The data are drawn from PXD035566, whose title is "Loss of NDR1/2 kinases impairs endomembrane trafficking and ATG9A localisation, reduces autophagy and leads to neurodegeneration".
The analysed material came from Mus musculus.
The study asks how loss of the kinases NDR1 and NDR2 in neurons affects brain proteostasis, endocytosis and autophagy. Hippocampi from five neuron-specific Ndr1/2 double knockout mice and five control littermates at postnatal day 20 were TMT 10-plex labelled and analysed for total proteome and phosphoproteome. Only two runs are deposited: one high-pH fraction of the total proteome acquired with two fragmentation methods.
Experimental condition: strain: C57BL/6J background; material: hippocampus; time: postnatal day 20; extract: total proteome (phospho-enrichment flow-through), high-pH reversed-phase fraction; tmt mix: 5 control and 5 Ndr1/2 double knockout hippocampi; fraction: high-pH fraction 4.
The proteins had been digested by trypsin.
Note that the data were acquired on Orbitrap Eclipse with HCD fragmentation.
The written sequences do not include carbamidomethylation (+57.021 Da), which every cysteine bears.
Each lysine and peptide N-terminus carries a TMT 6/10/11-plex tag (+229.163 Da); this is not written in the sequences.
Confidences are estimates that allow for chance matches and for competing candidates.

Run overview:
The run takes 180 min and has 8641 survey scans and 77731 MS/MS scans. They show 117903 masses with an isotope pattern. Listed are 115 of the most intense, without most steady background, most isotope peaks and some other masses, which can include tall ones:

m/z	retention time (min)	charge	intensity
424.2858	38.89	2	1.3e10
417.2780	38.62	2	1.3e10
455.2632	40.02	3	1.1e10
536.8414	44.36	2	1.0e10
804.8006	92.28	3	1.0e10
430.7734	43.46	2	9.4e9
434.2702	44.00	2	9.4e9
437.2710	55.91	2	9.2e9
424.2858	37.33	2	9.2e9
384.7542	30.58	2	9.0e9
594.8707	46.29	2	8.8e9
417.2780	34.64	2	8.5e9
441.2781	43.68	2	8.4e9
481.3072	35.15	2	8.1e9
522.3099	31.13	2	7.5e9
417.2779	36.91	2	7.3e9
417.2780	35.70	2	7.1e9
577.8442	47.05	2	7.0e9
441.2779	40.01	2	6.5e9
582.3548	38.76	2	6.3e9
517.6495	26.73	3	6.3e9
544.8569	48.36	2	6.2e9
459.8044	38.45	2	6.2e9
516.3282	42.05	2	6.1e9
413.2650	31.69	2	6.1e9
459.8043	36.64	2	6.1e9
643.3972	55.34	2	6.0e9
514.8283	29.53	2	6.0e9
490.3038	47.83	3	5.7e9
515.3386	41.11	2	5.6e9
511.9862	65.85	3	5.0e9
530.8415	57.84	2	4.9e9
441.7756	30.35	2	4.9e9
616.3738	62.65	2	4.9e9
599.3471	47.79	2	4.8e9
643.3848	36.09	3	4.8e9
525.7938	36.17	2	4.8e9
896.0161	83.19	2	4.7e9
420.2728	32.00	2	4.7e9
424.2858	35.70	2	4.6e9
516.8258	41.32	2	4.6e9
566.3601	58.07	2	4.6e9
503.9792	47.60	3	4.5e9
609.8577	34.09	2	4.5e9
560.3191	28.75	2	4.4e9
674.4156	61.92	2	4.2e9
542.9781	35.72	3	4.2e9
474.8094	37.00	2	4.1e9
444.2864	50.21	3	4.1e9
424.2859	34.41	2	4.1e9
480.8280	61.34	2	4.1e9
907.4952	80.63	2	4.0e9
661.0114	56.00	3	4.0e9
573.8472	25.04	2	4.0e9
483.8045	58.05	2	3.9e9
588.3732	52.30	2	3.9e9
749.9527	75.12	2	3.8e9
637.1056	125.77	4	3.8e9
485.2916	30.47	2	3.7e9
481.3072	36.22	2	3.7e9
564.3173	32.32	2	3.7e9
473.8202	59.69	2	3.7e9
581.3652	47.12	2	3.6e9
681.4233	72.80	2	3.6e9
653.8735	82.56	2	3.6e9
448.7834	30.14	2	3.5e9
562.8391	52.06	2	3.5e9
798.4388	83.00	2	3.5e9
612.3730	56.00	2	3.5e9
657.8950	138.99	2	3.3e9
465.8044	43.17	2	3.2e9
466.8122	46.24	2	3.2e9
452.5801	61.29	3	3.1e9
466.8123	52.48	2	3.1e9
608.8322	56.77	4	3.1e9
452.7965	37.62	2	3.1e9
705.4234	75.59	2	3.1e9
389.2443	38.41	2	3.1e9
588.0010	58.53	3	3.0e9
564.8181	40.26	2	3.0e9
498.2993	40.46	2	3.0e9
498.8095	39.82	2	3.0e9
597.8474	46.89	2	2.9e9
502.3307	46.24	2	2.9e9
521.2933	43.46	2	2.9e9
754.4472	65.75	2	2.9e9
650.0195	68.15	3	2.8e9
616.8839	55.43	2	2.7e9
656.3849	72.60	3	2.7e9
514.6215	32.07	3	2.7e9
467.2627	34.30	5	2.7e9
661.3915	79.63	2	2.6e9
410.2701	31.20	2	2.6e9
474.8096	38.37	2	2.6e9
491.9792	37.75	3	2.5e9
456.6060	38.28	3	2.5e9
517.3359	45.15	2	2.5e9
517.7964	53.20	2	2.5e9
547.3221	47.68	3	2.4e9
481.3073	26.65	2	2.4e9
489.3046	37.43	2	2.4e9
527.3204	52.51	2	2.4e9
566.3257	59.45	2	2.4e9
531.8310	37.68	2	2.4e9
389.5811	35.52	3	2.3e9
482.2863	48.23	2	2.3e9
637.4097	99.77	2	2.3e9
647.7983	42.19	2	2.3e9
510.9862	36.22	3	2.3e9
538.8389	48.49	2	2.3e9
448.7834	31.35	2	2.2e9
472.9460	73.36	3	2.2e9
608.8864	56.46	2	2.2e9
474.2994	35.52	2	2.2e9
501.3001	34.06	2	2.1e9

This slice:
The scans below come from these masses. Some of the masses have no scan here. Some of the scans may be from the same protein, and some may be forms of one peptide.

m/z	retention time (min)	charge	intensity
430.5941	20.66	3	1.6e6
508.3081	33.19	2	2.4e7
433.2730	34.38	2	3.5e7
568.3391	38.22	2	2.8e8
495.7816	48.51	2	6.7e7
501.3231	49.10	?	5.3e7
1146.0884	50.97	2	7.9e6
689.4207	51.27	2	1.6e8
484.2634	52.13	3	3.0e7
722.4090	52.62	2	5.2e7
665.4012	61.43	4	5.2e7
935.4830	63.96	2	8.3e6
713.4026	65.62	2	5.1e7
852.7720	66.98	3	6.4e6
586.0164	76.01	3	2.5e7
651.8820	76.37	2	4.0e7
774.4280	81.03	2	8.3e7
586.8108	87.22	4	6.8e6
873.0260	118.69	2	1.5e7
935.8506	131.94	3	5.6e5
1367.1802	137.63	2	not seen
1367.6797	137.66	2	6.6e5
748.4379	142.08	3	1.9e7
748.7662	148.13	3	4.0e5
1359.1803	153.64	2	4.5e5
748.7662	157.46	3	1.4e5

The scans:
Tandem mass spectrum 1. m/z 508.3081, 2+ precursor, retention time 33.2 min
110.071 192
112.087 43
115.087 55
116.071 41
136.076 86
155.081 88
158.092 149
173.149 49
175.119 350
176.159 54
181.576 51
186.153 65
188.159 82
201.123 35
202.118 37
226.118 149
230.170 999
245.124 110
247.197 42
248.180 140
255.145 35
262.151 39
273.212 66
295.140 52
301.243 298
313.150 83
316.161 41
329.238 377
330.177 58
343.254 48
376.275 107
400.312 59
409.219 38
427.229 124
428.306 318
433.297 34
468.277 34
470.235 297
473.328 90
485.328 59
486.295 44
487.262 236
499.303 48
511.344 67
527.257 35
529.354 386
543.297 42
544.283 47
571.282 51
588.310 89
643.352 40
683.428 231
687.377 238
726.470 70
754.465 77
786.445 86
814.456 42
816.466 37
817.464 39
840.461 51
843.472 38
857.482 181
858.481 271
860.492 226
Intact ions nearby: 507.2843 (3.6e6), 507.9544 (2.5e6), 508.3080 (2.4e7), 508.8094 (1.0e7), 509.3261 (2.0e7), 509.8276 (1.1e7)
Peptide matches:
1. VVTPGASR	almost certain, 99%
From: SRC kinase signaling inhibitor 1 (Srcin1, Q9QWI6)
Fragment annotation: 112.087 is imm R-NH3, 155.081 is internal PG, 158.092 is y1-NH3, 175.119 is y1, 201.123 is internal VT, 226.118 is internal PGA, 230.170 is whole tag, 245.124 is y2-NH3, 262.151 is y2, 301.243 is a1, 313.150 is internal PGAS, 316.161 is y3-NH3, 329.238 is b1, 400.312 is a2, 428.306 is b2, 470.235 is y5-NH3, 487.262 is y5, 499.303 is parent-H2O^2, 511.344 is b3-H2O, 529.354 is b3, 571.282 is y6-NH3, 588.310 is y6, 683.428 is b5, 687.377 is y7, 726.470 is a6, 754.465 is b6

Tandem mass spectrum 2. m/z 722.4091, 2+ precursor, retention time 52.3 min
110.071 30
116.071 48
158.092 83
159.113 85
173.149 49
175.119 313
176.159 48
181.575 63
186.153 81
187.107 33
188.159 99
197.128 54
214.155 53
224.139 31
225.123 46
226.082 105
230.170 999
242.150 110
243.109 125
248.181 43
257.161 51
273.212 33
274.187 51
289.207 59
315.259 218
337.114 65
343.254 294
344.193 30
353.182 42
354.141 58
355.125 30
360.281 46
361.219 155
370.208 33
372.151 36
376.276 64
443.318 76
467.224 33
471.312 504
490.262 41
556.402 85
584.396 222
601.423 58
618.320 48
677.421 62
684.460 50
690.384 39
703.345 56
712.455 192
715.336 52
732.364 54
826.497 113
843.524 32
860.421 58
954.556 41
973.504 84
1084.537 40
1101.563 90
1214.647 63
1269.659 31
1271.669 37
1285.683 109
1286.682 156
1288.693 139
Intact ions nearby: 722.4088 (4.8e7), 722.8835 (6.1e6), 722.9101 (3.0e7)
Peptide matches:
1. LQLQNQESVR	almost certain, 99%
From: a variant or close relative of SRC kinase signaling inhibitor 1 (Srcin1, Q9QWI6)
Fragment annotation: 158.092 is y1-NH3, 159.113 is internal SV-CO, 175.119 is y1, 187.107 is internal SV, 214.155 is internal QL-CO, 230.170 is whole tag, 242.150 is internal QL, 243.109 is internal QN, 257.161 is y2-NH3, 274.187 is y2, 315.259 is a1, 343.254 is b1, 344.193 is y3-NH3, 354.141 is internal NQE-H2O, 361.219 is y3, 370.208 is internal QLQ, 372.151 is internal NQE, 443.318 is a2, 471.312 is b2, 490.262 is y4, 556.402 is a3, 584.396 is b3, 618.320 is y5, 684.460 is a4, 712.455 is b4, 715.336 is y6-NH3, 732.364 is y6, 826.497 is b5, 860.421 is y7, 954.556 is b6, 973.504 is y8, 1084.537 is y9-NH3, 1101.563 is y9

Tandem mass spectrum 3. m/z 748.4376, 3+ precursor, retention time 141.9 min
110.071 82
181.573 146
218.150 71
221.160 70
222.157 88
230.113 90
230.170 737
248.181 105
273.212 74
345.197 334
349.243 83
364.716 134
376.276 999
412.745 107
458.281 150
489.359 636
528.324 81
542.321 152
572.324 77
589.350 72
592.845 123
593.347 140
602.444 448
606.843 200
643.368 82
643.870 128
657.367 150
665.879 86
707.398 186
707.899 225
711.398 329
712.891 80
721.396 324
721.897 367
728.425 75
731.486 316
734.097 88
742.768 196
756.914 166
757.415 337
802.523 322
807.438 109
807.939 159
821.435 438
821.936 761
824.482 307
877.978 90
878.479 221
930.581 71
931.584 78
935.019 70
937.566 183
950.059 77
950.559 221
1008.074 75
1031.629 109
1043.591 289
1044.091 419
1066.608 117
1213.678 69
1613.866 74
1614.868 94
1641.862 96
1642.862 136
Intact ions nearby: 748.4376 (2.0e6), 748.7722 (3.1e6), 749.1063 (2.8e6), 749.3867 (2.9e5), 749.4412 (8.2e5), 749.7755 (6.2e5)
Peptide matches:
1. DINRLLEETQAELLK	almost certain, 99%
From: SRC kinase signaling inhibitor 1 (Srcin1, Q9QWI6)
Fragment annotation: 230.113 is internal TQ, 230.170 is whole tag, 345.197 is b1, 364.716 is b4^2, 376.276 is y1, 412.745 is b5-NH3^2, 458.281 is b2, 489.359 is y2, 542.321 is b7^2, 572.324 is b3, 602.444 is y3, 606.843 is b8^2, 657.367 is b9^2, 711.398 is b4-NH3, 721.396 is b10^2, 721.897 is b10^2 isotope, 728.425 is b4, 731.486 is y4, 742.768 is parent-NH3^3, 756.914 is b11^2, 802.523 is y5, 821.435 is b12^2, 821.936 is b12^2 isotope, 824.482 is b5-NH3, 877.978 is b13^2, 930.581 is y6, 931.584 is y6 isotope, 937.566 is b6-NH3, 950.059 is y14^2, 1031.629 is y7, 1066.608 is b7-NH3, 1613.866 is a12, 1614.868 is a12 isotope, 1641.862 is b12, 1642.862 is b12 isotope

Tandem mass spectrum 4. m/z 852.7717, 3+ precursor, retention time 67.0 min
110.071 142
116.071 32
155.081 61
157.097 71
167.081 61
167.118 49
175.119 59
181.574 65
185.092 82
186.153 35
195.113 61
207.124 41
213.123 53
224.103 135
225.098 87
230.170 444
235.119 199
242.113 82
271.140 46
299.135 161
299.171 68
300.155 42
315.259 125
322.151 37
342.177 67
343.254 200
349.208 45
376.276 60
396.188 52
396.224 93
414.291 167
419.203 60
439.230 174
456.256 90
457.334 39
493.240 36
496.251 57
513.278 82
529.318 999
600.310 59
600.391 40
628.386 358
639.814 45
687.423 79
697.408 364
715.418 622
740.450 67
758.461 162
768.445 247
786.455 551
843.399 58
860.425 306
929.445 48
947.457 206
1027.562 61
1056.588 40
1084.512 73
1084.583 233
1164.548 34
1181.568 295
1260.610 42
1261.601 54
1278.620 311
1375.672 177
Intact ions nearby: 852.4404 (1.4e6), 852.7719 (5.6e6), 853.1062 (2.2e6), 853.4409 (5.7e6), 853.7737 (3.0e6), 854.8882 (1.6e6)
Peptide matches:
1. LADVSAPSGGPPPPHSPYSGPPSR	almost certain, 99%
From: SRC kinase signaling inhibitor 1 (Srcin1, Q9QWI6)
Fragment annotation: 110.071 is imm H, 155.081 is internal GP, 157.097 is internal PS-CO, 167.081 is internal PS-H2O, 167.118 is internal PP-CO, 175.119 is y1, 185.092 is internal PS, 195.113 is internal PP, 207.124 is internal PH-CO, 224.103 is internal PSG-H2O, 225.098 is internal HS, 230.170 is whole tag, 235.119 is internal PH, 242.113 is internal PSG, 299.135 is internal PSGG, 315.259 is a1, 322.151 is internal PHS, 342.177 is y3-NH3, 343.254 is b1, 396.188 is internal PSGGP, 414.291 is b2, 419.203 is internal PPHS, 439.230 is y4-NH3, 456.256 is y4, 493.240 is internal PSGGPP, 496.251 is y5-NH3, 513.278 is y5, 529.318 is b3, 600.310 is y6, 600.391 is a4, 628.386 is b4, 639.814 is y12^2, 687.423 is a5, 697.408 is b5-H2O, 715.418 is b5, 758.461 is a6, 768.445 is b6-H2O, 786.455 is b6, 843.399 is y8-NH3, 860.425 is y8, 929.445 is y9-H2O, 947.457 is y9, 1027.562 is b9, 1056.588 is a10, 1084.512 is y10, 1084.583 is b10, 1164.548 is y11-NH3, 1181.568 is y11, 1260.610 is y12-H2O, 1261.601 is y12-NH3, 1278.620 is y12, 1375.672 is y13

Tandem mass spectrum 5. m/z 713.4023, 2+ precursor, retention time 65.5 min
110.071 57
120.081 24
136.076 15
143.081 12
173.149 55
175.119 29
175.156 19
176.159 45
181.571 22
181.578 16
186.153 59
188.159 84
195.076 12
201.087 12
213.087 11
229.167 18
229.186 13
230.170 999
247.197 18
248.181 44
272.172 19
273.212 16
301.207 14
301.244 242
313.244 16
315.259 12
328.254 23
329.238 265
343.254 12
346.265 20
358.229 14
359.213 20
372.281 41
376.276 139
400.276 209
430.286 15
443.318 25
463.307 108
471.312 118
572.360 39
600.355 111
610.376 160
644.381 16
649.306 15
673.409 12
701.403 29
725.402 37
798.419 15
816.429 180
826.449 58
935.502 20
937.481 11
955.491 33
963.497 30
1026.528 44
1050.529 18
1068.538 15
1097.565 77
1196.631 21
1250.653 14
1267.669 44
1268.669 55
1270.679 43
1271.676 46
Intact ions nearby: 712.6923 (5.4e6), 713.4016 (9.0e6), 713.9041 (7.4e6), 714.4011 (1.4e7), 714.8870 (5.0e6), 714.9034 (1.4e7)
Peptide matches:
1. VAAETDFSK	almost certain, 99%
From: SRC kinase signaling inhibitor 1 (Srcin1, Q9QWI6)
Fragment annotation: 120.081 is imm F, 143.081 is internal AA, 201.087 is internal AE, 230.170 is whole tag, 301.244 is a1, 329.238 is b1, 372.281 is a2, 376.276 is y1, 400.276 is b2, 443.318 is a3, 463.307 is y2, 471.312 is b3, 572.360 is a4, 600.355 is b4, 610.376 is y3, 673.409 is a5, 701.403 is b5, 725.402 is y4, 798.419 is b6-H2O, 816.429 is b6, 826.449 is y5, 935.502 is a7, 937.481 is y6-H2O, 955.491 is y6, 963.497 is b7, 1026.528 is y7, 1050.529 is b8, 1097.565 is y8

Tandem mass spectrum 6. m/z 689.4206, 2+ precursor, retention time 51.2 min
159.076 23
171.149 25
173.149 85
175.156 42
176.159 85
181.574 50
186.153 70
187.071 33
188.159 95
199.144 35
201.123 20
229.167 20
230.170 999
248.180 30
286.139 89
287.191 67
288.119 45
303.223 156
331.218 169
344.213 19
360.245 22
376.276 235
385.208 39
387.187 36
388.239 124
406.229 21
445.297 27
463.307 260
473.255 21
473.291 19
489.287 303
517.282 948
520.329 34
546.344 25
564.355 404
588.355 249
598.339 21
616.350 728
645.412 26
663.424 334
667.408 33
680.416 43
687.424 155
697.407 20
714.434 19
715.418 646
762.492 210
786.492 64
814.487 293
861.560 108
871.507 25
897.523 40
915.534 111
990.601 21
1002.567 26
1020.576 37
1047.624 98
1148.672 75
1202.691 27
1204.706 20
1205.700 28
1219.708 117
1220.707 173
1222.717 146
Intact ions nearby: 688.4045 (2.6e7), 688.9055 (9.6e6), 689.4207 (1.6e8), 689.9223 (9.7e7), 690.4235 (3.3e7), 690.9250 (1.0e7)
Peptide matches:
1. TGEVVVTSK	almost certain, 99%
From: SRC kinase signaling inhibitor 1 (Srcin1, Q9QWI6)
Fragment annotation: 159.076 is internal GE-CO, 171.149 is internal VV-CO, 187.071 is internal GE, 199.144 is internal VV, 201.123 is internal VT, 230.170 is whole tag, 286.139 is internal GEV, 303.223 is a1, 331.218 is b1, 360.245 is a2, 376.276 is y1, 385.208 is internal GEVV, 388.239 is b2, 445.297 is y2-H2O, 463.307 is y2, 489.287 is a3, 517.282 is b3, 546.344 is y3-H2O, 564.355 is y3, 588.355 is a4, 598.339 is b4-H2O, 616.350 is b4, 645.412 is y4-H2O, 663.424 is y4, 680.416 is parent-H2O^2, 687.424 is a5, 697.407 is b5-H2O, 715.418 is b5, 762.492 is y5, 786.492 is a6, 814.487 is b6, 861.560 is y6, 897.523 is b7-H2O, 915.534 is b7, 990.601 is y7, 1002.567 is b8, 1047.624 is y8

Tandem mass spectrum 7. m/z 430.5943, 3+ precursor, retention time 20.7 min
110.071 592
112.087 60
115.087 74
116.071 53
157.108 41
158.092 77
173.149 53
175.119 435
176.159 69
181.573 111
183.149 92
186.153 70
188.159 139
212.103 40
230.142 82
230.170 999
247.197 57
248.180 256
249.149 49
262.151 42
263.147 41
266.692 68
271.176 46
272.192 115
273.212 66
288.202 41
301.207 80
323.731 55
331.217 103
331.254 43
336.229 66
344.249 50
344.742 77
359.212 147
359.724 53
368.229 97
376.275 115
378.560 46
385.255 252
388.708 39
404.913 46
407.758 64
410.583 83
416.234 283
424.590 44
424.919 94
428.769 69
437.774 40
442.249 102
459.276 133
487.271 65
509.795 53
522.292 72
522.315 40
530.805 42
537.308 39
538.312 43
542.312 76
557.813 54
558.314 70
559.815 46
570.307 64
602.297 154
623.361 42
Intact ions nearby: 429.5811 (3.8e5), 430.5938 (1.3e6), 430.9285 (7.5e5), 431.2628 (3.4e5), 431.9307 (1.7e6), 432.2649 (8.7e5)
Peptide matches:
1. ADADRKR	more likely than not, 80%
From: SRC kinase signaling inhibitor 1 (Srcin1, Q9QWI6), if the peptide is right
Fragment annotation: 112.087 is imm R-NH3, 157.108 is y1-H2O, 158.092 is y1-NH3, 175.119 is y1, 230.170 is whole tag, 266.692 is y2^2, 273.212 is a1, 301.207 is b1, 336.229 is y3-NH3^2, 344.742 is y3^2, 416.234 is b2, 424.590 is parent-H2O^3, 424.919 is parent-NH3^3, 428.769 is y5-H2O^2, 437.774 is y5^2, 459.276 is a3, 487.271 is b3, 602.297 is b4

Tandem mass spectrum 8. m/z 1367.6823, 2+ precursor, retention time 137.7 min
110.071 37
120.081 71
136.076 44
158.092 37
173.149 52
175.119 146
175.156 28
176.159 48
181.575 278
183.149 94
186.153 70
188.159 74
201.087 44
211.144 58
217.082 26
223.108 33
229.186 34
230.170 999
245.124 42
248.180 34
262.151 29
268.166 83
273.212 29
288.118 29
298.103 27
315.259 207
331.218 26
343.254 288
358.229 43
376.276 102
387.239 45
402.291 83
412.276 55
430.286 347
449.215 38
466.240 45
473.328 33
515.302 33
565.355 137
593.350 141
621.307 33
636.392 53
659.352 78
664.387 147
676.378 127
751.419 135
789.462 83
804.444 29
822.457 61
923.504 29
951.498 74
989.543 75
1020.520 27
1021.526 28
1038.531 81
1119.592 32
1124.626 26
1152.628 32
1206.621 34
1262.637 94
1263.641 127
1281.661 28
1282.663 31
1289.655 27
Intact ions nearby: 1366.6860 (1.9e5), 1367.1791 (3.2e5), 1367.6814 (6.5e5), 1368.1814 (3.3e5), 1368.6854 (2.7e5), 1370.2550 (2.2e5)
Peptide matches:
1. LSYASAESLETM[+15.9949]SEAELPLGFSR with an M+1 precursor	almost certain, 99%
From: SRC kinase signaling inhibitor 1 (Srcin1, Q9QWI6)
Fragment annotation: 120.081 is imm F, 136.076 is imm Y, 158.092 is y1-NH3, 175.119 is y1, 183.149 is internal LP-CO, 201.087 is internal AE, 211.144 is internal LP, 217.082 is internal ES, 230.170 is whole tag, 245.124 is y2-NH3, 262.151 is y2, 268.166 is internal PLG, 288.118 is internal SAE, 315.259 is a1, 343.254 is b1, 402.291 is a2, 412.276 is b2-H2O, 430.286 is b2, 449.215 is y4-NH3, 466.240 is y4, 565.355 is a3, 593.350 is b3, 636.392 is a4, 659.352 is y6-NH3, 664.387 is b4, 676.378 is y6, 751.419 is b5, 789.462 is y7, 804.444 is b6-H2O, 822.457 is b6, 923.504 is a7, 951.498 is b7, 989.543 is y9, 1020.520 is b8-H2O, 1021.526 is b8-H2O isotope, 1038.531 is b8, 1262.637 is b10-H2O, 1263.641 is b10-H2O isotope

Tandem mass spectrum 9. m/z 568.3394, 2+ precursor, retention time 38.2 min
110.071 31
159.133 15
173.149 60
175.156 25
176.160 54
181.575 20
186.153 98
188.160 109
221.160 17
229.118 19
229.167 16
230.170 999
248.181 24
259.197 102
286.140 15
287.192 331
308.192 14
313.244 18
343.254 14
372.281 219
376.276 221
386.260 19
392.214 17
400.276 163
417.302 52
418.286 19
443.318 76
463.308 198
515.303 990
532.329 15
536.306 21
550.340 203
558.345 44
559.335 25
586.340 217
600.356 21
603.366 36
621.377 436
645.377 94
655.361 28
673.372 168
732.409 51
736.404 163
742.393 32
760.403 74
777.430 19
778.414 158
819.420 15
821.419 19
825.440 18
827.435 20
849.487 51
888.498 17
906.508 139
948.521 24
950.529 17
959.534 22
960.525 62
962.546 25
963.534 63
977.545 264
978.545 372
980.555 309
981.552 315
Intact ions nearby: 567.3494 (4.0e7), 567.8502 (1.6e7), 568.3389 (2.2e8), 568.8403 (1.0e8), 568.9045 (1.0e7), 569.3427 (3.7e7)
Peptide matches:
1. GLDASSK	almost certain, 99%
From: a variant or close relative of SRC kinase signaling inhibitor 1 (Srcin1, Q9QWI6)
Fragment annotation: 229.118 is internal LD, 230.170 is whole tag, 259.197 is a1, 287.192 is b1, 372.281 is a2, 376.276 is y1, 400.276 is b2, 463.308 is y2, 515.303 is b3, 532.329 is y3-H2O, 550.340 is y3, 558.345 is a4, 559.335 is parent-H2O^2, 586.340 is b4, 603.366 is y4-H2O, 621.377 is y4, 645.377 is a5, 655.361 is b5-H2O, 673.372 is b5, 732.409 is a6, 736.404 is y5, 742.393 is b6-H2O, 760.403 is b6, 849.487 is y6

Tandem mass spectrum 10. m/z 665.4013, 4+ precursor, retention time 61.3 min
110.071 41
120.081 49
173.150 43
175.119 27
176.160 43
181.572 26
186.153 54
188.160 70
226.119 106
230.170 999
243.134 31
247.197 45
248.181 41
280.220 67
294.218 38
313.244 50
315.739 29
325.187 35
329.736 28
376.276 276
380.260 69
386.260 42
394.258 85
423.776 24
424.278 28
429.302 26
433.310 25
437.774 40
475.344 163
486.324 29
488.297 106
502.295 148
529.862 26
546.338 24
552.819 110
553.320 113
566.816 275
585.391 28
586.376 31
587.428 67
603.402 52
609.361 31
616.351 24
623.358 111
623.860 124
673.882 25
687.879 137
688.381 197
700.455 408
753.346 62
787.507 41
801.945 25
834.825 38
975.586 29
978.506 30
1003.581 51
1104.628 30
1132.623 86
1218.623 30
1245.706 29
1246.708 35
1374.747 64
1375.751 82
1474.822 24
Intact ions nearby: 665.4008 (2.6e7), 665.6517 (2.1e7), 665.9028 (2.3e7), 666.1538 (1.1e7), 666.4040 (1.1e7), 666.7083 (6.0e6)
Peptide matches:
1. KAESEELEVQKPQVK	almost certain, 99%
From: SRC kinase signaling inhibitor 1 (Srcin1, Q9QWI6)
Fragment annotation: 230.170 is whole tag, 294.218 is b1^2, 325.187 is internal PQV, 329.736 is b2^2, 376.276 is y1, 394.258 is b3^2, 437.774 is b4^2, 475.344 is y2, 502.295 is b5^2, 566.816 is b6^2, 585.391 is y3-H2O, 586.376 is y3-NH3, 587.428 is b1, 603.402 is y3, 623.358 is b7^2, 623.860 is b7^2 isotope, 687.879 is b8^2, 688.381 is b8^2 isotope, 700.455 is y4, 787.507 is b3, 975.586 is a5, 1003.581 is b5, 1104.628 is a6, 1132.623 is b6, 1245.706 is b7, 1246.708 is b7 isotope, 1374.747 is b8, 1375.751 is b8 isotope

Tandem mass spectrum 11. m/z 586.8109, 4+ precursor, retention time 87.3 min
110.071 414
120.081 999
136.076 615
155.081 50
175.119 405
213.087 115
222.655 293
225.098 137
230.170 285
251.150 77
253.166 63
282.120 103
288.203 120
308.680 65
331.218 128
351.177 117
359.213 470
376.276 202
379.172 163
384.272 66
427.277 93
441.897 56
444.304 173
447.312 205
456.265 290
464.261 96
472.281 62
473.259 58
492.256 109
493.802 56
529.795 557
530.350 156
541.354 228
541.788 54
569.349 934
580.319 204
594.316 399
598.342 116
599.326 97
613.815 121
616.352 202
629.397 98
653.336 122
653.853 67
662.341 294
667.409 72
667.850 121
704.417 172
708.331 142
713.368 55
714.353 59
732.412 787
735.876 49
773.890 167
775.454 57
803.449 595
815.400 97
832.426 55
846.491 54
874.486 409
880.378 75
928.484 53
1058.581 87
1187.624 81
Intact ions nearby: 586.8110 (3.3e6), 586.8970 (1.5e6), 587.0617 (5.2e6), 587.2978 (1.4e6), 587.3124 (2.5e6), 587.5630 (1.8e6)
Peptide matches:
1. EPLYAAFPGSHLTN[+0.9840]GDLRR	almost certain, 99%
From: SRC kinase signaling inhibitor 1 (Srcin1, Q9QWI6)
Fragment annotation: 110.071 is imm H, 120.081 is imm F, 136.076 is imm Y, 155.081 is internal PG, 175.119 is y1, 222.655 is y3^2, 225.098 is internal SH, 230.170 is whole tag, 251.150 is internal HL, 282.120 is internal GSH, 308.680 is y5^2, 331.218 is y2, 359.213 is b1, 379.172 is internal PGSH, 427.277 is y3-NH3, 441.897 is y12^3, 444.304 is y3, 456.265 is b2, 473.259 is y8^2, 492.256 is internal PGSHL, 541.354 is a3, 541.788 is y9^2, 569.349 is b3, 598.342 is y5-H2O, 599.326 is y5-NH3, 613.815 is y11^2, 616.352 is y5, 653.336 is y12-H2O^2, 662.341 is y12^2, 704.417 is a4, 713.368 is y6-H2O, 714.353 is y6-NH3, 732.412 is b4, 735.876 is y13^2, 775.454 is a5, 803.449 is b5, 815.400 is y7-NH3, 832.426 is y7, 846.491 is a6, 874.486 is b6, 928.484 is y8-NH3

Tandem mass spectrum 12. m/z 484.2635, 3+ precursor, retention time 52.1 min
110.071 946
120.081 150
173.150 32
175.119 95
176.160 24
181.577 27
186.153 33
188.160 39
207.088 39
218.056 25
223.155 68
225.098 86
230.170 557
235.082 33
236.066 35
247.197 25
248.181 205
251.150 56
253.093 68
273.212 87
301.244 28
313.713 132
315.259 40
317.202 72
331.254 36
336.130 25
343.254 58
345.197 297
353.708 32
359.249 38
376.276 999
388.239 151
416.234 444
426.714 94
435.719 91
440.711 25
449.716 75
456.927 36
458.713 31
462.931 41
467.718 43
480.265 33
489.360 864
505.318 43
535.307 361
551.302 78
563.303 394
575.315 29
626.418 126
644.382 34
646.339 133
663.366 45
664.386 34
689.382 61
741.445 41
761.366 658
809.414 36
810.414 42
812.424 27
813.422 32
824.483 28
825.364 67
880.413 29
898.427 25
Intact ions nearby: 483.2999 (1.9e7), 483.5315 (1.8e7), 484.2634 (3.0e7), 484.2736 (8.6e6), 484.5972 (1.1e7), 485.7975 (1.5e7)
Peptide matches:
1. DAFM[+15.9949]DHLK	almost certain, 99%
From: SRC kinase signaling inhibitor 1 (Srcin1, Q9QWI6)
Fragment annotation: 110.071 is imm H, 120.081 is imm F, 223.155 is internal HL-CO, 225.098 is internal DH-CO, 230.170 is whole tag, 251.150 is internal HL, 253.093 is internal DH, 313.713 is y3^2, 317.202 is a1, 345.197 is b1, 359.249 is y1-NH3, 376.276 is y1, 388.239 is a2, 416.234 is b2, 462.931 is parent-CH4SO^3, 489.360 is y2, 535.307 is a3, 563.303 is b3, 626.418 is y3, 646.339 is b4-CH4SO, 741.445 is y4, 761.366 is b5-CH4SO, 824.483 is y5-CH4SO, 825.364 is b5, 898.427 is b6-CH4SO

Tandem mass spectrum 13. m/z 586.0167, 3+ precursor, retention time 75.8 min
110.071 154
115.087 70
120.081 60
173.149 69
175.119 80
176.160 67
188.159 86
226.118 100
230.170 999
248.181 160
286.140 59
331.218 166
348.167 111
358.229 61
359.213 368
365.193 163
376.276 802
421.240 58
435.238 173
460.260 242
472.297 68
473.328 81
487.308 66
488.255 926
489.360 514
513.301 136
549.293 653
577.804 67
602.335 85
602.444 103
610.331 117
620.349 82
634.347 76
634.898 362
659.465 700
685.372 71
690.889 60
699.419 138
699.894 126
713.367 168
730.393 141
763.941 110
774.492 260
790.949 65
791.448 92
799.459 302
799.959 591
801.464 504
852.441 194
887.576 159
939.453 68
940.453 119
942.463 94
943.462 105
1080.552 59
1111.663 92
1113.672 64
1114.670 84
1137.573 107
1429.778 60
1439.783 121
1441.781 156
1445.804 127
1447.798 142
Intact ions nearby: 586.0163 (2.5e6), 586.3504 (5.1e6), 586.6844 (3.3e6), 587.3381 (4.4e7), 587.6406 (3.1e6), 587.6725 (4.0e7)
Peptide matches:
1. EEPQRLDGLLK	almost certain, 99%
From: SRC kinase signaling inhibitor 1 (Srcin1, Q9QWI6)
Fragment annotation: 226.118 is internal PQ, 230.170 is whole tag, 286.140 is internal LDG, 331.218 is a1, 359.213 is b1, 376.276 is y1, 435.238 is b5^2, 460.260 is a2, 488.255 is b2, 489.360 is y2, 549.293 is b7^2, 577.804 is b8^2, 602.444 is y3, 610.331 is internal PQRLD, 634.347 is b9^2, 634.898 is y9^2, 659.465 is y4, 685.372 is a4, 690.889 is b10^2, 699.419 is y10^2, 713.367 is b4, 774.492 is y5, 852.441 is b5-NH3, 887.576 is y6, 1080.552 is b7-NH3, 1137.573 is b8-NH3

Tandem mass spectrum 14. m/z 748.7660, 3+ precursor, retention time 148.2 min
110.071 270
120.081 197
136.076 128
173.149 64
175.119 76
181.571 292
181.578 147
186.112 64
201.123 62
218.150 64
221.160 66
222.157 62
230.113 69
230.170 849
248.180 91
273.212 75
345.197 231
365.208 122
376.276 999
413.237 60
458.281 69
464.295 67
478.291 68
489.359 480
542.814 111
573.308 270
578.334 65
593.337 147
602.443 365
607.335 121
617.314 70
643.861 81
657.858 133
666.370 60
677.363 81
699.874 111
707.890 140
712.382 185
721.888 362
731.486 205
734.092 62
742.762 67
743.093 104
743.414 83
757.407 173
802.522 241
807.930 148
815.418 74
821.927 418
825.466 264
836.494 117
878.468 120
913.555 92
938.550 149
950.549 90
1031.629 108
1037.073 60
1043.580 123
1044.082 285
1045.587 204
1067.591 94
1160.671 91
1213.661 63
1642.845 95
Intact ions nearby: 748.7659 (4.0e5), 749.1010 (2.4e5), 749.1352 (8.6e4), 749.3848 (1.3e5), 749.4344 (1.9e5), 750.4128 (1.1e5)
Relative to scan 3, the neutral mass is about 0.99 Da heavier. Shared peaks include that scan's b1, b2, y1, y2, y3, y4, y5 and y7. Moved by the same mass, divided by the ion's charge: that scan's b3 to 573.308, b4^2 to 365.208, b7^2 to 542.814, b8^2 to 607.335, b9^2 to 657.858.
Peptide matches:
1. DIN[+0.9840]RLLEETQAELLK	almost certain, 99%
From: SRC kinase signaling inhibitor 1 (Srcin1, Q9QWI6)
Fragment annotation: 230.113 is internal TQ, 230.170 is whole tag, 345.197 is b1, 365.208 is b4^2, 376.276 is y1, 413.237 is b5-NH3^2, 458.281 is b2, 478.291 is b6^2, 489.359 is y2, 542.814 is b7^2, 573.308 is b3, 602.443 is y3, 607.335 is b8^2, 657.858 is b9^2, 712.382 is b4-NH3, 721.888 is b10^2, 731.486 is y4, 742.762 is parent-H2O^3, 743.093 is parent-NH3^3, 757.407 is b11^2, 802.522 is y5, 821.927 is b12^2, 825.466 is b5-NH3, 836.494 is y12^2, 878.468 is b13^2, 913.555 is y6-NH3, 938.550 is b6-NH3, 950.549 is y14^2, 1031.629 is y7, 1067.591 is b7-NH3, 1160.671 is y8, 1213.661 is b8, 1642.845 is b12

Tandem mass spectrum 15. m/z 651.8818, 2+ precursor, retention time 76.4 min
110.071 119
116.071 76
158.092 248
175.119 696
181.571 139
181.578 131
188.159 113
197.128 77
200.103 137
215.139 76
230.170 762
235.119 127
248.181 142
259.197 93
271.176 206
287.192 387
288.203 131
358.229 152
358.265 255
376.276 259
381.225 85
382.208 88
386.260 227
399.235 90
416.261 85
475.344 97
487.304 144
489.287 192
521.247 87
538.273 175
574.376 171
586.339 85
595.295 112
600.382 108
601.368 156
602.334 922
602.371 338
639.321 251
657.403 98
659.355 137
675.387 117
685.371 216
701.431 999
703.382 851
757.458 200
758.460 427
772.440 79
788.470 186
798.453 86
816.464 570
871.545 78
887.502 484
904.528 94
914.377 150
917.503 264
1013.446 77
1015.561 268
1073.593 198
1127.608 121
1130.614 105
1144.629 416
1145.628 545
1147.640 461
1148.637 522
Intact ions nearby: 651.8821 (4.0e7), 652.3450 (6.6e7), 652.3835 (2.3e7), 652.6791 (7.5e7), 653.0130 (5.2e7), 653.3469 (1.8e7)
Peptide matches:
1. GVTDTLAQIR	almost certain, 99%
From: SRC kinase signaling inhibitor 1 (Srcin1, Q9QWI6)
Fragment annotation: 158.092 is y1-NH3, 175.119 is y1, 197.128 is internal TL-H2O, 200.103 is internal AQ, 215.139 is internal TL, 230.170 is whole tag, 259.197 is a1, 271.176 is y2-NH3, 287.192 is b1, 288.203 is y2, 358.265 is a2, 386.260 is b2, 399.235 is y3-NH3, 416.261 is y3, 487.304 is b3, 600.382 is y5, 602.334 is b4, 675.387 is a5, 685.371 is b5-H2O, 701.431 is y6, 703.382 is b5, 788.470 is a6, 798.453 is b6-H2O, 816.464 is b6, 887.502 is b7, 917.503 is y8, 1015.561 is b8
Probable co-eluting peptide: TTGLVGLAVCDTPHER [z=3] - 489.287 is b3, 538.273 is y4, 602.371 is b4, 639.321 is y5, 758.460 is b6, 871.545 is b7, 914.377 is y7, 1013.446 is y8

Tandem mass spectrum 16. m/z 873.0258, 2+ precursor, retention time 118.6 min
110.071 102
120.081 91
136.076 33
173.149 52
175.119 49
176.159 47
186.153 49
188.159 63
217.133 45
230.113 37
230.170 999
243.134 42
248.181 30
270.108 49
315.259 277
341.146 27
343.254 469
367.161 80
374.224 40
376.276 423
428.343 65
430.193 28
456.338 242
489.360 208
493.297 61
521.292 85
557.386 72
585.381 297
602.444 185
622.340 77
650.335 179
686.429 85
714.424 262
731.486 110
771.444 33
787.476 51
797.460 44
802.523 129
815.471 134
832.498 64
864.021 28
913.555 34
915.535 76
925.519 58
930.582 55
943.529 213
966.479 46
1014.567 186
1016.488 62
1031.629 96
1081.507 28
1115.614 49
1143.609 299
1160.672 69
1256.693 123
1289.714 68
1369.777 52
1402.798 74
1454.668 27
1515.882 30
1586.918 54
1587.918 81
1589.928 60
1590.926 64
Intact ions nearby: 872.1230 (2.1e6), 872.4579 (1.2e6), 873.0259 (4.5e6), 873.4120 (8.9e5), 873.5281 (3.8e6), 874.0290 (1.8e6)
Compared with scan 3, this peptide measures about 498.25 Da lighter. Recurring here: scan 3's y1, y2, y3, y4, y5, y6 and y7. Moved by the same mass: that scan's b12 to 1143.609 (b8 here).
Peptide matches:
1. LLEETQAELLK	almost certain, 99%
From: SRC kinase signaling inhibitor 1 (Srcin1, Q9QWI6)
Fragment annotation: 230.113 is internal TQ, 230.170 is whole tag, 243.134 is internal LE, 315.259 is a1, 343.254 is b1, 376.276 is y1, 428.343 is a2, 430.193 is internal ETQA, 456.338 is b2, 489.360 is y2, 557.386 is a3, 585.381 is b3, 602.444 is y3, 686.429 is a4, 714.424 is b4, 731.486 is y4, 787.476 is a5, 797.460 is b5-H2O, 802.523 is y5, 815.471 is b5, 864.021 is parent-H2O^2, 913.555 is y6-NH3, 915.535 is a6, 925.519 is b6-H2O, 930.582 is y6, 943.529 is b6, 1014.567 is b7, 1031.629 is y7, 1115.614 is a8, 1143.609 is b8, 1160.672 is y8, 1256.693 is b9, 1289.714 is y9, 1369.777 is b10, 1402.798 is y10

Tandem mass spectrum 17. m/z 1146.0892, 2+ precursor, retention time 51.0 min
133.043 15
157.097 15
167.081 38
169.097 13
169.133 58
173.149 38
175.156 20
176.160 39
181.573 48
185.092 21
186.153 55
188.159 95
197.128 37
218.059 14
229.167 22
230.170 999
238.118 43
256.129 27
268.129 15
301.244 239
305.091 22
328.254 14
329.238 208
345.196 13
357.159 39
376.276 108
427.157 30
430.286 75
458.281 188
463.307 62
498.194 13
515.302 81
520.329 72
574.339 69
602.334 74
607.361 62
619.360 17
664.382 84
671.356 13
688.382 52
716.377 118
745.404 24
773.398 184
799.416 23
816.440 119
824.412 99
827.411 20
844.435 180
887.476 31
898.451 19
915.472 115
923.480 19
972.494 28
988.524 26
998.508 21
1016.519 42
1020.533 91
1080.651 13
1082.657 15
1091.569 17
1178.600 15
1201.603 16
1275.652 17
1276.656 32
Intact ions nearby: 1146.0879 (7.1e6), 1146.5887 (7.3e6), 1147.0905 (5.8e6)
Peptide matches:
1. VEGSNGAATPSAPVCGSGSK	almost certain, 99%
From: SRC kinase signaling inhibitor 1 (Srcin1, Q9QWI6)
Fragment annotation: 133.043 is imm C(cam), 157.097 is internal PS-CO, 167.081 is internal PS-H2O, 169.097 is internal AP, 169.133 is internal PV-CO, 185.092 is internal PS, 197.128 is internal PV, 218.059 is internal CG, 230.170 is whole tag, 238.118 is internal PSA-H2O, 256.129 is internal PSA, 301.244 is a1, 305.091 is internal CGS, 329.238 is b1, 357.159 is internal PVC, 376.276 is y1, 430.286 is a2, 458.281 is b2, 463.307 is y2, 515.302 is b3, 520.329 is y3, 574.339 is a4, 602.334 is b4, 607.361 is y4, 664.382 is y5, 688.382 is a5, 716.377 is b5, 745.404 is a6, 773.398 is b6, 816.440 is a7, 824.412 is y6, 827.411 is b7-NH3, 844.435 is b7, 887.476 is a8, 898.451 is b8-NH3, 915.472 is b8, 923.480 is y7, 988.524 is a9, 998.508 is b9-H2O, 1016.519 is b9, 1020.533 is y8, 1091.569 is y9, 1178.600 is y10, 1275.652 is y11

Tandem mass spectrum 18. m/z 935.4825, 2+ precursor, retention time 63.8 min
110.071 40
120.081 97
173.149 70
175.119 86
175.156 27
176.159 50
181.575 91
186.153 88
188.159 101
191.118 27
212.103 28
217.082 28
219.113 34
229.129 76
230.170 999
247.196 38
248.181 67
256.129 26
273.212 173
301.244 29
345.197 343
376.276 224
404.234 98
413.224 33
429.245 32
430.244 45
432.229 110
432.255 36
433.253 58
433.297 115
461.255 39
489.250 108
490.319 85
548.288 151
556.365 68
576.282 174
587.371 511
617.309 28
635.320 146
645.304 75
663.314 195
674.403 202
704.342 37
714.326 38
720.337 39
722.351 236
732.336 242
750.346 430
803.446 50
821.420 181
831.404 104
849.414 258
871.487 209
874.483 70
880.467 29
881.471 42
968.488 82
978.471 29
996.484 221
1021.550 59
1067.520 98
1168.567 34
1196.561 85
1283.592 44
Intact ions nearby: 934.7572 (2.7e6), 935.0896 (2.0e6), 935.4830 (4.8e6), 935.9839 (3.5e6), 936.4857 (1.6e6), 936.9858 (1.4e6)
Peptide matches:
1. DSGSSSVFAESPGGK	almost certain, 99%
From: SRC kinase signaling inhibitor 1 (Srcin1, Q9QWI6)
Fragment annotation: 120.081 is imm F, 191.118 is internal FA-CO, 212.103 is internal PGG, 217.082 is internal ES, 219.113 is internal FA, 230.170 is whole tag, 345.197 is b1, 376.276 is y1, 404.234 is a2, 432.229 is b2, 433.297 is y2, 461.255 is a3, 489.250 is b3, 490.319 is y3, 548.288 is a4, 576.282 is b4, 587.371 is y4, 635.320 is a5, 645.304 is b5-H2O, 663.314 is b5, 674.403 is y5, 722.351 is a6, 732.336 is b6-H2O, 750.346 is b6, 803.446 is y6, 821.420 is a7, 831.404 is b7-H2O, 849.414 is b7, 874.483 is y7, 968.488 is a8, 978.471 is b8-H2O, 996.484 is b8, 1021.550 is y8, 1067.520 is b9, 1168.567 is a10, 1196.561 is b10, 1283.592 is b11

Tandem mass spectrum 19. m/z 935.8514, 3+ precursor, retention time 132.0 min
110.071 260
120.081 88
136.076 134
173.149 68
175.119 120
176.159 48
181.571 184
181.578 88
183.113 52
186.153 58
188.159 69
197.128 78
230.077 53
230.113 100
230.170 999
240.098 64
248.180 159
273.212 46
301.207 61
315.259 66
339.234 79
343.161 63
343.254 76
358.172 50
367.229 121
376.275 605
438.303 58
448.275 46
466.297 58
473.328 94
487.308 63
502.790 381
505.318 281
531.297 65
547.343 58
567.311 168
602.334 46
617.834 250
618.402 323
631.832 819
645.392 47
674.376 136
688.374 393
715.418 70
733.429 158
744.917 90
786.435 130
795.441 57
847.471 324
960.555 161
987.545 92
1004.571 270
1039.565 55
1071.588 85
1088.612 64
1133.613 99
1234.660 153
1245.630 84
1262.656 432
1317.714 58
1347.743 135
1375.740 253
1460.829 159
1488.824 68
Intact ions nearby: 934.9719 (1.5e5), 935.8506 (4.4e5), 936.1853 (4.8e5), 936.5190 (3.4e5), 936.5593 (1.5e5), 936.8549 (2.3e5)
Peptide matches:
1. LRYLNDEELITQQLNDLEK	almost certain, 99%
From: SRC kinase signaling inhibitor 1 (Srcin1, Q9QWI6)
Fragment annotation: 136.076 is imm Y, 230.077 is internal ND, 230.113 is internal TQ, 230.170 is whole tag, 315.259 is a1, 343.161 is internal LND, 343.254 is b1, 358.172 is internal TQQ, 376.275 is y1, 487.308 is y2-H2O, 502.790 is b6^2, 505.318 is y2, 567.311 is b7^2, 618.402 is y3, 631.832 is b8^2, 645.392 is b3-NH3, 688.374 is b9^2, 715.418 is y4-H2O, 733.429 is y4, 744.917 is b10^2, 786.435 is b11-H2O^2, 795.441 is b11^2, 847.471 is y5, 960.555 is y6, 987.545 is b6-NH3, 1004.571 is b6, 1071.588 is y7-NH3, 1088.612 is y7, 1133.613 is b7, 1234.660 is a8, 1245.630 is b8-NH3, 1262.656 is b8, 1317.714 is y9, 1347.743 is a9, 1375.740 is b9, 1460.829 is a10, 1488.824 is b10

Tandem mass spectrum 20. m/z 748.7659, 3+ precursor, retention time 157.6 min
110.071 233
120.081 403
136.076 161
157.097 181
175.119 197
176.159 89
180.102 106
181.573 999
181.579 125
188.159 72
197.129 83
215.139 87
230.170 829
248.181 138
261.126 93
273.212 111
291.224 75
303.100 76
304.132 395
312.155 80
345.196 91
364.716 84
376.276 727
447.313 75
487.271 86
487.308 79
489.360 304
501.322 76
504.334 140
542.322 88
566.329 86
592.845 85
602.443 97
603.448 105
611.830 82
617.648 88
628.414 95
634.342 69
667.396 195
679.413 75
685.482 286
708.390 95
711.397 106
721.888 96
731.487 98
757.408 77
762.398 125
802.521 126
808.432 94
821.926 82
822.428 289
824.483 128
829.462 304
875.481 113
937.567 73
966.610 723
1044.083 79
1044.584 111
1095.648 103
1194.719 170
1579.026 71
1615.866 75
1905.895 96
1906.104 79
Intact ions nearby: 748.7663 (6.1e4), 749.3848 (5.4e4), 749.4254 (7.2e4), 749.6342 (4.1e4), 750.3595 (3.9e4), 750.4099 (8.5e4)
Same precursor as scan 14, but 9 min later. A modification may sit on another residue here, which would move the fragments between the two sites. Shared peaks include scan 14's b10^2, b11^2, b12^2, y1, y2, y3, y4 and y5.
Peptide matches:
1. DINRLLEETQ[+0.9840]AELLK	highly likely, 95%
From: SRC kinase signaling inhibitor 1 (Srcin1, Q9QWI6)
Fragment annotation: 230.170 is whole tag, 345.196 is b1, 364.716 is b4^2, 376.276 is y1, 489.360 is y2, 542.322 is b7^2, 602.443 is y3, 711.397 is b4-NH3, 721.888 is b10^2, 731.487 is y4, 757.408 is b11^2, 802.521 is y5, 821.926 is b12^2, 824.483 is b5-NH3, 937.567 is b6-NH3

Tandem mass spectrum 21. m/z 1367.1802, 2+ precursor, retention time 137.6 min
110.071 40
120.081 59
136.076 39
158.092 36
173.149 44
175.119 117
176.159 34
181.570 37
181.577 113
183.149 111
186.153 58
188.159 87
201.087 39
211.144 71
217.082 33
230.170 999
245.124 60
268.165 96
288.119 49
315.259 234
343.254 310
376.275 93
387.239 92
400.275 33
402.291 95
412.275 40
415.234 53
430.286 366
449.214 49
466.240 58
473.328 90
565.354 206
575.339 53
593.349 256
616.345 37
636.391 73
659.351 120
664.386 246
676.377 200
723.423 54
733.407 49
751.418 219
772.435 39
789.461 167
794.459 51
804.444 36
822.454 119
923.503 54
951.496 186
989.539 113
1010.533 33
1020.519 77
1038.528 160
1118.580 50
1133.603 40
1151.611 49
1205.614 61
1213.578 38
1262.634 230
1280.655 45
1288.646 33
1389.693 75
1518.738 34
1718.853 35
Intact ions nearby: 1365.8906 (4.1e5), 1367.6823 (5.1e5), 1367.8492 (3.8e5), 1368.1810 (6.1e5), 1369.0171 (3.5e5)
Peptide matches:
1. LSYASAESLETM[+15.9949]SEAELPLGFSR	almost certain, 99%
From: SRC kinase signaling inhibitor 1 (Srcin1, Q9QWI6)
Fragment annotation: 120.081 is imm F, 136.076 is imm Y, 158.092 is y1-NH3, 175.119 is y1, 183.149 is internal LP-CO, 201.087 is internal AE, 211.144 is internal LP, 217.082 is internal ES, 230.170 is whole tag, 245.124 is y2-NH3, 268.165 is internal PLG, 288.119 is internal SAE, 315.259 is a1, 343.254 is b1, 402.291 is a2, 412.275 is b2-H2O, 415.234 is internal PLGF, 430.286 is b2, 449.214 is y4-NH3, 466.240 is y4, 565.354 is a3, 575.339 is b3-H2O, 593.349 is b3, 636.391 is a4, 659.351 is y6-NH3, 664.386 is b4, 676.377 is y6, 723.423 is a5, 733.407 is b5-H2O, 751.418 is b5, 772.435 is y7-NH3, 789.461 is y7, 794.459 is a6, 804.444 is b6-H2O, 822.454 is b6, 923.503 is a7, 951.496 is b7, 989.539 is y9, 1010.533 is a8, 1020.519 is b8-H2O, 1038.528 is b8, 1118.580 is y10, 1133.603 is b9-H2O, 1151.611 is b9, 1205.614 is y11, 1262.634 is b10-H2O, 1280.655 is b10, 1288.646 is y12-CH4SO, 1389.693 is y13-CH4SO, 1518.738 is y14-CH4SO, 1718.853 is y16-CH4SO

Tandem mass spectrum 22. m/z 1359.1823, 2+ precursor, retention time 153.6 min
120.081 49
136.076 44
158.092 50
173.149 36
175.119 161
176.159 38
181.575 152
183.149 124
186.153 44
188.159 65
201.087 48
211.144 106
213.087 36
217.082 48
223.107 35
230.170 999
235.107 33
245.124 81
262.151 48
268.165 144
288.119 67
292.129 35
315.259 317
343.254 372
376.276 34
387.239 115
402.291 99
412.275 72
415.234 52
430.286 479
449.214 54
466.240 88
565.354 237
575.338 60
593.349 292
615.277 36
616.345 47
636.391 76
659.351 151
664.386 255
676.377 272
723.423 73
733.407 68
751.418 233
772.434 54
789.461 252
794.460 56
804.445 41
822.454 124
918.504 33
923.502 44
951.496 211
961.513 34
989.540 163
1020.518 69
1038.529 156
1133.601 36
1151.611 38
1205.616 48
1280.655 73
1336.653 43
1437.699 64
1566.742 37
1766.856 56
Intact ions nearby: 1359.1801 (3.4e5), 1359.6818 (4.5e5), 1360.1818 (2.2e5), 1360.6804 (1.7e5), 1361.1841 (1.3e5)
Compared with scan 21, the neutral mass is about 16.00 Da lighter. The peaks in common include scan 21's b9, b10, y1, y4, y6, y7, y9 and y11.
Peptide matches:
1. LSYASAESLETMSEAELPLGFSR	almost certain, 99%
From: SRC kinase signaling inhibitor 1 (Srcin1, Q9QWI6)
Fragment annotation: 120.081 is imm F, 136.076 is imm Y, 158.092 is y1-NH3, 175.119 is y1, 183.149 is internal LP-CO, 201.087 is internal AE, 211.144 is internal LP, 217.082 is internal ES, 230.170 is whole tag, 235.107 is internal YA, 245.124 is y2-NH3, 262.151 is y2, 268.165 is internal PLG, 288.119 is internal SAE, 292.129 is internal GFS, 315.259 is a1, 343.254 is b1, 402.291 is a2, 412.275 is b2-H2O, 415.234 is internal PLGF, 430.286 is b2, 449.214 is y4-NH3, 466.240 is y4, 565.354 is a3, 575.338 is b3-H2O, 593.349 is b3, 636.391 is a4, 659.351 is y6-NH3, 664.386 is b4, 676.377 is y6, 723.423 is a5, 733.407 is b5-H2O, 751.418 is b5, 772.434 is y7-NH3, 789.461 is y7, 794.460 is a6, 804.445 is b6-H2O, 822.454 is b6, 918.504 is y8, 923.502 is a7, 951.496 is b7, 989.540 is y9, 1020.518 is b8-H2O, 1038.529 is b8, 1133.601 is b9-H2O, 1151.611 is b9, 1205.616 is y11, 1280.655 is b10, 1336.653 is y12, 1437.699 is y13, 1566.742 is y14, 1766.856 is y16

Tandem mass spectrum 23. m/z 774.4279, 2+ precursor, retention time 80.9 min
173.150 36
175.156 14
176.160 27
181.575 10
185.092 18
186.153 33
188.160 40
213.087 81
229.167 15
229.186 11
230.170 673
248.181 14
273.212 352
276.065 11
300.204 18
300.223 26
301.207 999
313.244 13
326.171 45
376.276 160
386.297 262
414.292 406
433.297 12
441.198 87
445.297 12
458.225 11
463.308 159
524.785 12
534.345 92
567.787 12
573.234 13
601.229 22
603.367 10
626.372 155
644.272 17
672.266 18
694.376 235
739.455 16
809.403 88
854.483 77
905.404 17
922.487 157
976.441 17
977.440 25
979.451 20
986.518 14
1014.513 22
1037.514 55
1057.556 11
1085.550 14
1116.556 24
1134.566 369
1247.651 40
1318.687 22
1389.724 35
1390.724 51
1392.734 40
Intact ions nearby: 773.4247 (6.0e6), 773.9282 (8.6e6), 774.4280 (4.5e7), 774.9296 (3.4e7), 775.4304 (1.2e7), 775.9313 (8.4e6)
Peptide matches:
1. AIPDLDCASK	almost certain, 99%
From: SRC kinase signaling inhibitor 1 (Srcin1, Q9QWI6)
Fragment annotation: 185.092 is internal PD-CO, 213.087 is internal PD, 230.170 is whole tag, 273.212 is a1, 276.065 is internal DC, 301.207 is b1, 326.171 is internal IPD, 376.276 is y1, 386.297 is a2, 414.292 is b2, 441.198 is internal PDLD, 445.297 is y2-H2O, 463.308 is y2, 534.345 is y3, 567.787 is y8^2, 601.229 is internal PDLDC, 626.372 is b4, 672.266 is internal PDLDCA, 694.376 is y4, 739.455 is b5, 809.403 is y5, 854.483 is b6, 922.487 is y6, 986.518 is a7, 1014.513 is b7, 1037.514 is y7, 1057.556 is a8, 1085.550 is b8, 1116.556 is y8-H2O, 1134.566 is y8, 1247.651 is y9

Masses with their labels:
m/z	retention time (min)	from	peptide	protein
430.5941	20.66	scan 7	ADADRKR (uncertain)	Srcin1, if the peptide is right
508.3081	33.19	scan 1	VVTPGASR	Srcin1
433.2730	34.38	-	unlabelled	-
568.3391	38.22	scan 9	GLDASSK	a variant or close relative of Srcin1
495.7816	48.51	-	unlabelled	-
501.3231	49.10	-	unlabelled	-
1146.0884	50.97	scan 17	VEGSNGAATPSAPVCGSGSK	Srcin1
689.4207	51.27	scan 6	TGEVVVTSK	Srcin1
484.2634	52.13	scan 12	DAFM[+15.9949]DHLK	Srcin1
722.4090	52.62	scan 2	LQLQNQESVR	a variant or close relative of Srcin1
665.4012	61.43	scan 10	KAESEELEVQKPQVK	Srcin1
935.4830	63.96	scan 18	DSGSSSVFAESPGGK	Srcin1
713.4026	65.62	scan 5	VAAETDFSK	Srcin1
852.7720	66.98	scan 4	LADVSAPSGGPPPPHSPYSGPPSR	Srcin1
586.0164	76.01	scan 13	EEPQRLDGLLK	Srcin1
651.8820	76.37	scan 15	GVTDTLAQIR	Srcin1
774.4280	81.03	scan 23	AIPDLDCASK	Srcin1
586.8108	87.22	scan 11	EPLYAAFPGSHLTN[+0.9840]GDLRR	Srcin1
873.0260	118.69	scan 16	LLEETQAELLK	Srcin1
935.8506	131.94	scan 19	LRYLNDEELITQQLNDLEK	Srcin1
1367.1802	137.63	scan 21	LSYASAESLETM[+15.9949]SEAELPLGFSR	Srcin1
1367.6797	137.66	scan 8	LSYASAESLETM[+15.9949]SEAELPLGFSR with an M+1 precursor	Srcin1
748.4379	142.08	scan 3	DINRLLEETQAELLK	Srcin1
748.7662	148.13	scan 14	DIN[+0.9840]RLLEETQAELLK	Srcin1
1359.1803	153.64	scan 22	LSYASAESLETMSEAELPLGFSR	Srcin1
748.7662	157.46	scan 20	DINRLLEETQ[+0.9840]AELLK	Srcin1

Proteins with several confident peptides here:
- Scans 1, 2, 3, 4, 5, 6, 8, 9, 10, 11, 12, 13, 14, 15, 16, 17, 18, 19, 20, 21, 22 and 23: 18 peptides of SRC kinase signaling inhibitor 1 (Srcin1, Q9QWI6) or of its close relatives. Scan 7 may belong here too.